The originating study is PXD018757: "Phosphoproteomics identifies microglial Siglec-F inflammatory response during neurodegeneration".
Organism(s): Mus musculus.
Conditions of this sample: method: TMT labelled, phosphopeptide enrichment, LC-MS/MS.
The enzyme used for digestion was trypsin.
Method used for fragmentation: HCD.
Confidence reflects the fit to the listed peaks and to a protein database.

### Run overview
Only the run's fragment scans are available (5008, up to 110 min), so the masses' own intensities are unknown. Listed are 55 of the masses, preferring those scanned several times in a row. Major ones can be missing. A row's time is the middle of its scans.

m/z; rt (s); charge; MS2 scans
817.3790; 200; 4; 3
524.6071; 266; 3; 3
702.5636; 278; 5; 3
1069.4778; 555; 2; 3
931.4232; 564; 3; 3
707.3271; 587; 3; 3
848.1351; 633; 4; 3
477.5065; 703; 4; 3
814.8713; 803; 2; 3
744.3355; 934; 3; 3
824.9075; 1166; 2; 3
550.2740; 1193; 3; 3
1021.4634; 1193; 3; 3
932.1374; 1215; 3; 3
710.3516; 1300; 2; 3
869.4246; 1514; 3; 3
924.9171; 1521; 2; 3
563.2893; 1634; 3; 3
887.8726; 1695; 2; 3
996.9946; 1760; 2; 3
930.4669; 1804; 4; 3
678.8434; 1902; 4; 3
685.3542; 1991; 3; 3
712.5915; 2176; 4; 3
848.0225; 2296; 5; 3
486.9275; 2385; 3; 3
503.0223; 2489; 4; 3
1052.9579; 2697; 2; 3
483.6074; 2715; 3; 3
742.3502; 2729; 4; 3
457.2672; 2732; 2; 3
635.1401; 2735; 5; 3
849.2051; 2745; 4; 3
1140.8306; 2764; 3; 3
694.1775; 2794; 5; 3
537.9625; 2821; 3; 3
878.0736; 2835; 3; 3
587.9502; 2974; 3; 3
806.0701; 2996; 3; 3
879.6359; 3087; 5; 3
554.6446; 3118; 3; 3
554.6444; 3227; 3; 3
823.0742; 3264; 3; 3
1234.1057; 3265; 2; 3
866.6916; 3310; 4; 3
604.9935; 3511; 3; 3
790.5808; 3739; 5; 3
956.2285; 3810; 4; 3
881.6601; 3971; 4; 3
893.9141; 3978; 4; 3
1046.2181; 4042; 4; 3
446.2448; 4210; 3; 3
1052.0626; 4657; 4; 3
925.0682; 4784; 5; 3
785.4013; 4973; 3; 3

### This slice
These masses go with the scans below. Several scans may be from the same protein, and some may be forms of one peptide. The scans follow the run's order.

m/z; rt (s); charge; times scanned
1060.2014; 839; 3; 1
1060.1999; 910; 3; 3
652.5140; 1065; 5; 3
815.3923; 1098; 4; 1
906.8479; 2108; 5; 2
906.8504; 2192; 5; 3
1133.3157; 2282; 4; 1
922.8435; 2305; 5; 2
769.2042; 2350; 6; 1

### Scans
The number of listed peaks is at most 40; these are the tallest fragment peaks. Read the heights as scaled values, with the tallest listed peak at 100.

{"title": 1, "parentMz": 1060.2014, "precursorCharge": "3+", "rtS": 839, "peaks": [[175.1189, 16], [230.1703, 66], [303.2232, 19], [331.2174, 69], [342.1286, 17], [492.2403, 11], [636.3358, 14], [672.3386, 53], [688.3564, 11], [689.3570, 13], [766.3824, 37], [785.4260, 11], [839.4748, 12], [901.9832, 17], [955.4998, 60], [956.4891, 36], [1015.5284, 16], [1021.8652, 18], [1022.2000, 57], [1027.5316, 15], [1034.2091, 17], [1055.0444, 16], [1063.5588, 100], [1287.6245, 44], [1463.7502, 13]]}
Interpreted peaks:
175.1189 y1
492.2403 y4
688.3564 y6
1287.6245 y11
901.9832 y14^2+
1063.5588 y17^2+
331.2174 b1
672.3386 b4
785.4260 b5
1055.0444 y17-NH3^2+
955.4998 b7-H3PO4
303.2232 a1
1027.5316 parent-H3PO4^3+
342.1286 internal-PED
839.4748 internal-PPEGTK[TMT6plex]
230.1703 cleaved tag
Possible sequences:
  [TMT6plex]-TPEDIST[Phospho]PPEGTK[TMT6plex]PC[Carbamidomethyl]LQTPVTSER: 60%
  [TMT6plex]-TPEDIS[Phospho]TPPEGTK[TMT6plex]PC[Carbamidomethyl]LQTPVTSER: 30%
Localization is not certain.

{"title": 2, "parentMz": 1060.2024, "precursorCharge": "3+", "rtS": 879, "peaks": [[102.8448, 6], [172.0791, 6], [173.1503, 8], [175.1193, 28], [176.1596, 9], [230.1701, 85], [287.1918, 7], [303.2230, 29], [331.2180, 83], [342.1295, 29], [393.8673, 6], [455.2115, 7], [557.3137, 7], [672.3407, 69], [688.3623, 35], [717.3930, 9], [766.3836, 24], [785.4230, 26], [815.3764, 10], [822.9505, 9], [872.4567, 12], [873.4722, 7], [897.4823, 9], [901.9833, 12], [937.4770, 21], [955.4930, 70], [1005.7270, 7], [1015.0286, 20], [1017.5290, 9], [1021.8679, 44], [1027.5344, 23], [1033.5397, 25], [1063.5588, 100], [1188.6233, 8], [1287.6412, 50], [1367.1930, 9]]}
Interpreted peaks:
175.1193 y1
688.3623 y6
1287.6412 y11
822.9505 y12^2+
873.4722 y13^2+
901.9833 y14^2+
1015.0286 y16^2+
1063.5588 y17^2+
331.2180 b1
557.3137 b3
672.3407 b4
785.4230 b5
872.4567 b6
955.4930 b7-H3PO4
897.4823 b13-H3PO4^2+
937.4770 b13-H2O^2+
303.2230 a1
1027.5344 parent-H3PO4^3+
342.1295 internal-PED
455.2115 internal-PEDI
230.1701 cleaved tag
Possible sequences:
  [TMT6plex]-TPEDIST[Phospho]PPEGTK[TMT6plex]PC[Carbamidomethyl]LQTPVTSER: 95%

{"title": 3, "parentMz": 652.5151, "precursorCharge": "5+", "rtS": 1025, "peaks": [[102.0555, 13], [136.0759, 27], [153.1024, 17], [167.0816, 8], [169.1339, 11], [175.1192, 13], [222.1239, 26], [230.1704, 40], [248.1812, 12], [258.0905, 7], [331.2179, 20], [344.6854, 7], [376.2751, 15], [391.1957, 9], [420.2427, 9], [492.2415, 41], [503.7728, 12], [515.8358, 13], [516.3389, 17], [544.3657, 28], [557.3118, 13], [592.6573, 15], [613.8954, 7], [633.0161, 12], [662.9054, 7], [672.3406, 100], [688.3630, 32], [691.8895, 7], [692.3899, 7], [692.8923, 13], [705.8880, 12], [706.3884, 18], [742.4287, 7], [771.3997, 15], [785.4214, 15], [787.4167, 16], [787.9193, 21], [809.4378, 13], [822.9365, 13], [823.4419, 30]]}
Against scan 2, the neutral mass is about 79.95 Da heavier. Shared peaks include scan 2's b1, b3, b4, b5, y1 and y6.
Interpreted peaks:
175.1192 y1
391.1957 y3
492.2415 y4
688.3630 y6
344.6854 y6^2+
331.2179 b1
557.3118 b3
672.3406 b4
785.4214 b5
771.3997 y7-H3PO4
742.4287 internal-PEGTK[TMT6plex]
102.0555 imm E
230.1704 cleaved tag
Possible sequences:
  [TMT6plex]-TPEDIST[Phospho]PPEGTK[TMT6plex]PC[Carbamidomethyl]LQT[Phospho]PVTSER: 70%
  [TMT6plex]-TPEDIS[Phospho]TPPEGTK[TMT6plex]PC[Carbamidomethyl]LQT[Phospho]PVTSER: 15%
  [TMT6plex]-TPEDISTPPEGT[Phospho]K[TMT6plex]PC[Carbamidomethyl]LQT[Phospho]PVTSER: 5%
Localization is not certain.

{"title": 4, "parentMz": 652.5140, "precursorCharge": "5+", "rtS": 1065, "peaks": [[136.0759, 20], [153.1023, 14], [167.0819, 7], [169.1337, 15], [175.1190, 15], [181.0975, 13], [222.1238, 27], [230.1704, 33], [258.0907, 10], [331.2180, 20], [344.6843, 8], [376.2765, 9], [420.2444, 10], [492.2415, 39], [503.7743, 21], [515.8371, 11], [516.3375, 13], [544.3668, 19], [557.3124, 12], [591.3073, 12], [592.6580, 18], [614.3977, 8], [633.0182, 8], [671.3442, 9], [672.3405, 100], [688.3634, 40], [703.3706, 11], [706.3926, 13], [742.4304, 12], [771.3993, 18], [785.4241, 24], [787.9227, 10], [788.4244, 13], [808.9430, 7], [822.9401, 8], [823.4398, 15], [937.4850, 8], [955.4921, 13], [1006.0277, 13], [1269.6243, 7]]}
Against scan 2, the neutral mass is about 79.95 Da heavier. The peaks in common include scan 2's b1, b3, b4, b5, y1 and y6.
Interpreted peaks:
175.1190 y1
492.2415 y4
591.3073 y5
688.3634 y6
344.6843 y6^2+
331.2180 b1
557.3124 b3
672.3405 b4
785.4241 b5
771.3993 y7-H3PO4
1269.6243 y11-H3PO4
1006.0277 y16-H3PO4^2+
955.4921 b7-H3PO4
258.0907 internal-PC[Carbamidomethyl]
516.3375 internal-GTK[TMT6plex]
742.4304 internal-PEGTK[TMT6plex]
230.1704 cleaved tag
Possible sequences:
  [TMT6plex]-TPEDIST[Phospho]PPEGTK[TMT6plex]PC[Carbamidomethyl]LQT[Phospho]PVTSER: 70%
  [TMT6plex]-TPEDIS[Phospho]TPPEGTK[TMT6plex]PC[Carbamidomethyl]LQT[Phospho]PVTSER: 25%
Localization is not certain.

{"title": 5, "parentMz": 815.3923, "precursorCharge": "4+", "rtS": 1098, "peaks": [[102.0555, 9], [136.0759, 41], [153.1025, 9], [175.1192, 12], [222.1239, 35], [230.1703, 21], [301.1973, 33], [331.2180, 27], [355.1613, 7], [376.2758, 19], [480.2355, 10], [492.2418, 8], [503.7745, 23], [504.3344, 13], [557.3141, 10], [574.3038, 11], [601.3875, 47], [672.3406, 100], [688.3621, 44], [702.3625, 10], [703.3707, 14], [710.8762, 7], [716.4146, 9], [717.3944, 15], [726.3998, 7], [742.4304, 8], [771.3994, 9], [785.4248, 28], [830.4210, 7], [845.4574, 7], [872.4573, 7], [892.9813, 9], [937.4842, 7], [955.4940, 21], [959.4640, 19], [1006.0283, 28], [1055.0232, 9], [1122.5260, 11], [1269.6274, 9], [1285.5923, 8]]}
Relative to scan 2, this peptide measures about 79.95 Da heavier. Shared peaks include scan 2's b1, b3, b4, b5, b6, y1 and y6. Moved by the same mass, divided by the ion's charge: that scan's y16^2+ to 1055.0232.
Interpreted peaks:
175.1192 y1
492.2418 y4
688.3621 y6
1055.0232 y16^2+
331.2180 b1
557.3141 b3
672.3406 b4
785.4248 b5
872.4573 b6
771.3994 y7-H3PO4
1269.6274 y11-H3PO4
892.9813 y14-H3PO4^2+
1006.0283 y16-H3PO4^2+
1285.5923 y20-NH3^2+
955.4940 b7-H3PO4
742.4304 internal-PEGTK[TMT6plex]
102.0555 imm E
230.1703 cleaved tag
Possible sequences:
  [TMT6plex]-TPEDIST[Phospho]PPEGTK[TMT6plex]PC[Carbamidomethyl]LQT[Phospho]PVTSER: 95%

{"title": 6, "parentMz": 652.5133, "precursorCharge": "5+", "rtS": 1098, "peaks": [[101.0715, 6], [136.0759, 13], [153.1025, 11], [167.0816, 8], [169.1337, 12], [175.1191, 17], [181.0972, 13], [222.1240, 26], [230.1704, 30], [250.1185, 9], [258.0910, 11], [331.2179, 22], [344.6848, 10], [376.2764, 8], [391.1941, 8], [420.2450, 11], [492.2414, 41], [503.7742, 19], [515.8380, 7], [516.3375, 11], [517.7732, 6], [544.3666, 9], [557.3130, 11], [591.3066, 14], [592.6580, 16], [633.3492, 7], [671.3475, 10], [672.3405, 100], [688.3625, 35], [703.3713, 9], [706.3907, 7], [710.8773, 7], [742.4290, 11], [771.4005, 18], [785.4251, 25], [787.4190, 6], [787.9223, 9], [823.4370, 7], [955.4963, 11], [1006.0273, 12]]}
Same neutral mass as scan 5, in a different charge state and at about the same time. Recurring here: scan 5's b1, b3, b4, b5, y1, y4 and y6.
Interpreted peaks:
175.1191 y1
391.1941 y3
492.2414 y4
591.3066 y5
688.3625 y6
344.6848 y6^2+
331.2179 b1
557.3130 b3
672.3405 b4
785.4251 b5
771.4005 y7-H3PO4
1006.0273 y16-H3PO4^2+
955.4963 b7-H3PO4
258.0910 internal-PC[Carbamidomethyl]
516.3375 internal-GTK[TMT6plex]
742.4290 internal-PEGTK[TMT6plex]
101.0715 imm Q
230.1704 cleaved tag
Possible sequences:
  [TMT6plex]-TPEDIST[Phospho]PPEGTK[TMT6plex]PC[Carbamidomethyl]LQT[Phospho]PVTSER: 75%
  [TMT6plex]-TPEDIS[Phospho]TPPEGTK[TMT6plex]PC[Carbamidomethyl]LQT[Phospho]PVTSER: 20%
Localization is not certain.

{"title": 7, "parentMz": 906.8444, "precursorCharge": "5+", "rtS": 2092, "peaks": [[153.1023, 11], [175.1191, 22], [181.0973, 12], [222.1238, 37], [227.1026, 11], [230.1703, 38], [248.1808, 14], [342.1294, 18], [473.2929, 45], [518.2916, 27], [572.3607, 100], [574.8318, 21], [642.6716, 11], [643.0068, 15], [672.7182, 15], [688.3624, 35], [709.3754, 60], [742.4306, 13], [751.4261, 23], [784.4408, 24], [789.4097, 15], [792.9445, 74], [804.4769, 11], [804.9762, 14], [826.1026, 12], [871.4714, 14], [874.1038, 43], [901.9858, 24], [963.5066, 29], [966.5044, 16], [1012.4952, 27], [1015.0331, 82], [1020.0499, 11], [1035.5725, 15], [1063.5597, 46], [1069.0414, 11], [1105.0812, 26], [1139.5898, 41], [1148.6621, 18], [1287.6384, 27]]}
Compared with scan 2, this peptide measures about 1351.60 Da heavier. The peaks in common include that scan's y1, y6, y11, y14^2+, y16^2+ and y17^2+.
Interpreted peaks:
175.1191 y1
688.3624 y6
789.4097 y7
1287.6384 y11
901.9858 y14^2+
966.5044 y15^2+
1015.0331 y16^2+
1063.5597 y17^2+
709.3754 y17^3+
473.2929 b3
572.3607 b4
784.4408 b6
871.4714 b7
751.4261 b10^2+
1012.4952 b14^2+
1069.0414 b15^2+
1105.0812 y18-H3PO4^2+
792.9445 b11-H3PO4^2+
963.5066 b14-H3PO4^2+
1020.0499 b15-H3PO4^2+
227.1026 internal-PE
342.1294 internal-PED
742.4306 internal-PEGTK[TMT6plex]
230.1703 cleaved tag
Possible sequences:
  [TMT6plex]-ATAVPDSLC[Carbamidomethyl]K[TMT6plex]T[Phospho]PEDIST[Phospho]PPEGTK[TMT6plex]PC[Carbamidomethyl]LQTPVTSER: 85%
  anything else: 15%

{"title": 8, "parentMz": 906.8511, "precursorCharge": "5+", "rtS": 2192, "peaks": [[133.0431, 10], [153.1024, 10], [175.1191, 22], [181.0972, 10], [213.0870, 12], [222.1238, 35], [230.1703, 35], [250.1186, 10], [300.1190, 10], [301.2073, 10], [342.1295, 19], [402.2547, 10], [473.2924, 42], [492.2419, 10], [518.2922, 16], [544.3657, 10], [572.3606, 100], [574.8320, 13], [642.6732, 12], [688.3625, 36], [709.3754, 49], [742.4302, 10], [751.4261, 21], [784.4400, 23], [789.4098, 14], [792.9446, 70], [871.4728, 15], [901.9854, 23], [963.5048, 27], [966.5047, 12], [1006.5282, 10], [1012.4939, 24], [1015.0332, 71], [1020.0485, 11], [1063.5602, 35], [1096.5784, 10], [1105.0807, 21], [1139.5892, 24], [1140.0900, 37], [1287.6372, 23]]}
The same precursor as scan 7, but 2 min later. The peaks in common include scan 7's y6, y7, y11, y14^2+, y15^2+, y16^2+, y17^2+ and y17^3+.
Interpreted peaks:
175.1191 y1
492.2419 y4
688.3625 y6
789.4098 y7
1287.6372 y11
901.9854 y14^2+
966.5047 y15^2+
1015.0332 y16^2+
1063.5602 y17^2+
709.3754 y17^3+
301.2073 b1
402.2547 b2
473.2924 b3
572.3606 b4
784.4400 b6
871.4728 b7
751.4261 b10^2+
1012.4939 b14^2+
1006.5282 y16-NH3^2+
1105.0807 y18-H3PO4^2+
792.9446 b11-H3PO4^2+
963.5048 b14-H3PO4^2+
1020.0485 b15-H3PO4^2+
544.3657 a4
213.0870 internal-PD
300.1190 internal-PDS
342.1295 internal-PED
518.2922 internal-C[Carbamidomethyl]K[TMT6plex]
742.4302 internal-PEGTK[TMT6plex]
133.0431 imm C(cam)
230.1703 cleaved tag
Possible sequences:
  [TMT6plex]-ATAVPDSLC[Carbamidomethyl]K[TMT6plex]T[Phospho]PEDIST[Phospho]PPEGTK[TMT6plex]PC[Carbamidomethyl]LQTPVTSER: 95%

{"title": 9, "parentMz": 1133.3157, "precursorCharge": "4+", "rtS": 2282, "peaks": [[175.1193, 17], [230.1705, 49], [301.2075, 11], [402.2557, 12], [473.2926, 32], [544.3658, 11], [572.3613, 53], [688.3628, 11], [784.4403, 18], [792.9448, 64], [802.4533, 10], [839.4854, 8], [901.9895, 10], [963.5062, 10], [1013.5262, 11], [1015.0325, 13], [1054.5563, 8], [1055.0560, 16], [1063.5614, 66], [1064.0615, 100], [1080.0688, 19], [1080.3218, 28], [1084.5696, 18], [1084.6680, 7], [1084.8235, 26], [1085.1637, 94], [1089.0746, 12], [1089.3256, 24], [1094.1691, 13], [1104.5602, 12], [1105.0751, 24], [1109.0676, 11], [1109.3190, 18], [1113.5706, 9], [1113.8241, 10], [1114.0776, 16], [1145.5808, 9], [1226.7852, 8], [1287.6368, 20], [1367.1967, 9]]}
Interpreted peaks:
175.1193 y1
688.3628 y6
1287.6368 y11
901.9895 y14^2+
1015.0325 y16^2+
1063.5614 y17^2+
301.2075 b1
402.2557 b2
473.2926 b3
572.3613 b4
784.4403 b6
1013.5262 y9-NH3
1054.5563 y17-H2O^2+
1055.0560 y17-NH3^2+
1105.0751 y18-H3PO4^2+
792.9448 b11-H3PO4^2+
963.5062 b14-H3PO4^2+
544.3658 a4
839.4854 internal-PPEGTK[TMT6plex]
230.1705 cleaved tag
1064.0615 y17^2+ isotope
Possible sequences:
  [TMT6plex]-ATAVPDSLC[Carbamidomethyl]K[TMT6plex]T[Phospho]PEDIST[Phospho]PPEGTK[TMT6plex]PC[Carbamidomethyl]LQTPVTSER: 45%
  [TMT6plex]-ATAVPDS[Phospho]LC[Carbamidomethyl]K[TMT6plex]TPEDIST[Phospho]PPEGTK[TMT6plex]PC[Carbamidomethyl]LQTPVTSER: 25%
  [TMT6plex]-ATAVPDSLC[Carbamidomethyl]K[TMT6plex]T[Phospho]PEDIS[Phospho]TPPEGTK[TMT6plex]PC[Carbamidomethyl]LQTPVTSER: 15%
  [TMT6plex]-ATAVPDS[Phospho]LC[Carbamidomethyl]K[TMT6plex]TPEDIS[Phospho]TPPEGTK[TMT6plex]PC[Carbamidomethyl]LQTPVTSER: 5%
Localization is not certain.

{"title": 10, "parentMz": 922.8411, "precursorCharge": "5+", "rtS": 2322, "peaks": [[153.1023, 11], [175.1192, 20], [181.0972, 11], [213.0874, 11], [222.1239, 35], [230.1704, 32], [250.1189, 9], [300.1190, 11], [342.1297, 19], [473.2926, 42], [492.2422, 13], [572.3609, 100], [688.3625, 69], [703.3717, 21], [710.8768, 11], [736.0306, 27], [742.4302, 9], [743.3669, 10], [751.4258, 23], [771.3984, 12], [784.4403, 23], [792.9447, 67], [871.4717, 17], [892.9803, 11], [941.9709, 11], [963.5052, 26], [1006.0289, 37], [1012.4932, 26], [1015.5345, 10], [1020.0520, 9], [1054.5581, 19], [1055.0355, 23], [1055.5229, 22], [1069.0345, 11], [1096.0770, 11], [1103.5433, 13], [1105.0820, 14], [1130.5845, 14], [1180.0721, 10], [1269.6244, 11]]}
Relative to scan 8, the neutral mass is about 79.95 Da heavier. Shared peaks include scan 8's b4, b6, b7, b10^2+, b14^2+, y1, y4 and y6. Moved by the same mass, divided by the ion's charge: scan 8's y14^2+ to 941.9709, y17^2+ to 1103.5433, y17^3+ to 736.0306.
Interpreted peaks:
175.1192 y1
492.2422 y4
688.3625 y6
941.9709 y14^2+
1103.5433 y17^2+
736.0306 y17^3+
473.2926 b3
572.3609 b4
784.4403 b6
871.4717 b7
751.4258 b10^2+
1012.4932 b14^2+
1069.0345 b15^2+
771.3984 y7-H3PO4
1269.6244 y11-H3PO4
892.9803 y14-H3PO4^2+
1006.0289 y16-H3PO4^2+
1054.5581 y17-H3PO4^2+
792.9447 b11-H3PO4^2+
963.5052 b14-H3PO4^2+
1020.0520 b15-H3PO4^2+
213.0874 internal-PD
300.1190 internal-PDS
342.1297 internal-PED
742.4302 internal-PEGTK[TMT6plex]
230.1704 cleaved tag
Possible sequences:
  [TMT6plex]-ATAVPDSLC[Carbamidomethyl]K[TMT6plex]T[Phospho]PEDIST[Phospho]PPEGTK[TMT6plex]PC[Carbamidomethyl]LQT[Phospho]PVTSER: 65%
  [TMT6plex]-ATAVPDSLC[Carbamidomethyl]K[TMT6plex]T[Phospho]PEDIS[Phospho]TPPEGTK[TMT6plex]PC[Carbamidomethyl]LQT[Phospho]PVTSER: 25%
Localization is not certain.

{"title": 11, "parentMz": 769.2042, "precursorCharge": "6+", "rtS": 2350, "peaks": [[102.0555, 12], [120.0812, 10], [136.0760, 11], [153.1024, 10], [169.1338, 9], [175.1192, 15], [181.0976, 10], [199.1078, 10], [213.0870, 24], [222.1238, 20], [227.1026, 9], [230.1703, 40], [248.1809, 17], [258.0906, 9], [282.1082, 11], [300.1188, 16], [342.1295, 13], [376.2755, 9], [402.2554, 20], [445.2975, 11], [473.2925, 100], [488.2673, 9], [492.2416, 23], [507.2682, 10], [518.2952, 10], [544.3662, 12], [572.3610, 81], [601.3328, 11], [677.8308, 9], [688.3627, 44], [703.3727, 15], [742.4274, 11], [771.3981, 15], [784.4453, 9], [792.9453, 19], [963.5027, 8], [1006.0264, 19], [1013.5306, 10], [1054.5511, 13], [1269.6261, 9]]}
Interpreted peaks:
175.1192 y1
492.2416 y4
688.3627 y6
402.2554 b2
473.2925 b3
572.3610 b4
784.4453 b6
771.3981 y7-H3PO4
1269.6261 y11-H3PO4
1006.0264 y16-H3PO4^2+
1054.5511 y17-H3PO4^2+
742.4274 b10-H3PO4^2+
792.9453 b11-H3PO4^2+
963.5027 b14-H3PO4^2+
445.2975 a3
544.3662 a4
181.0976 internal-TP-H2O
199.1078 internal-TP
213.0870 internal-PD
227.1026 internal-PE
258.0906 internal-PC[Carbamidomethyl]
342.1295 internal-PED
518.2952 internal-C[Carbamidomethyl]K[TMT6plex]
102.0555 imm E
230.1703 cleaved tag
Possible sequences:
  [TMT6plex]-ATAVPDS[Phospho]LC[Carbamidomethyl]K[TMT6plex]TPEDIST[Phospho]PPEGTK[TMT6plex]PC[Carbamidomethyl]LQT[Phospho]PVTSER: 45%
  [TMT6plex]-ATAVPDSLC[Carbamidomethyl]K[TMT6plex]T[Phospho]PEDIST[Phospho]PPEGTK[TMT6plex]PC[Carbamidomethyl]LQT[Phospho]PVTSER: 20%
  [TMT6plex]-ATAVPDS[Phospho]LC[Carbamidomethyl]K[TMT6plex]TPEDIS[Phospho]TPPEGTK[TMT6plex]PC[Carbamidomethyl]LQT[Phospho]PVTSER: 10%
  [TMT6plex]-ATAVPDSLC[Carbamidomethyl]K[TMT6plex]T[Phospho]PEDIS[Phospho]TPPEGTK[TMT6plex]PC[Carbamidomethyl]LQT[Phospho]PVTSER: 5%
  anything else: 20%
Localization is not certain.

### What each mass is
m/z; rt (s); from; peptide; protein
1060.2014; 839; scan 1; [TMT6plex]-TPEDIST[Phospho]PPEGTK[TMT6plex]PC[Carbamidomethyl]LQTPVTSER (site uncertain); Ank2
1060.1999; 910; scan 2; [TMT6plex]-TPEDIST[Phospho]PPEGTK[TMT6plex]PC[Carbamidomethyl]LQTPVTSER; Ank2
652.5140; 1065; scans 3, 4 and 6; [TMT6plex]-TPEDIST[Phospho]PPEGTK[TMT6plex]PC[Carbamidomethyl]LQT[Phospho]PVTSER (site uncertain); Ank2
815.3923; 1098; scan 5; [TMT6plex]-TPEDIST[Phospho]PPEGTK[TMT6plex]PC[Carbamidomethyl]LQT[Phospho]PVTSER; Ank2
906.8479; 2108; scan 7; [TMT6plex]-ATAVPDSLC[Carbamidomethyl]K[TMT6plex]T[Phospho]PEDIST[Phospho]PPEGTK[TMT6plex]PC[Carbamidomethyl]LQTPVTSER; Ank2
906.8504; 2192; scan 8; [TMT6plex]-ATAVPDSLC[Carbamidomethyl]K[TMT6plex]T[Phospho]PEDIST[Phospho]PPEGTK[TMT6plex]PC[Carbamidomethyl]LQTPVTSER; Ank2
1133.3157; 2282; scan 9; [TMT6plex]-ATAVPDSLC[Carbamidomethyl]K[TMT6plex]T[Phospho]PEDIST[Phospho]PPEGTK[TMT6plex]PC[Carbamidomethyl]LQTPVTSER (site uncertain); Ank2
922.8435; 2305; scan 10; [TMT6plex]-ATAVPDSLC[Carbamidomethyl]K[TMT6plex]T[Phospho]PEDIST[Phospho]PPEGTK[TMT6plex]PC[Carbamidomethyl]LQT[Phospho]PVTSER (site uncertain); Ank2
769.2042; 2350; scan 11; [TMT6plex]-ATAVPDS[Phospho]LC[Carbamidomethyl]K[TMT6plex]TPEDIST[Phospho]PPEGTK[TMT6plex]PC[Carbamidomethyl]LQT[Phospho]PVTSER (site uncertain); Ank2

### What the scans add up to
- Scans 1, 2, 3, 4, 5, 6, 7, 8, 9, 10 and 11: 2 peptides of Ankyrin-2 (Ank2, Q8C8R3). These scans cover residues 3729-3762 of its 3898 residues.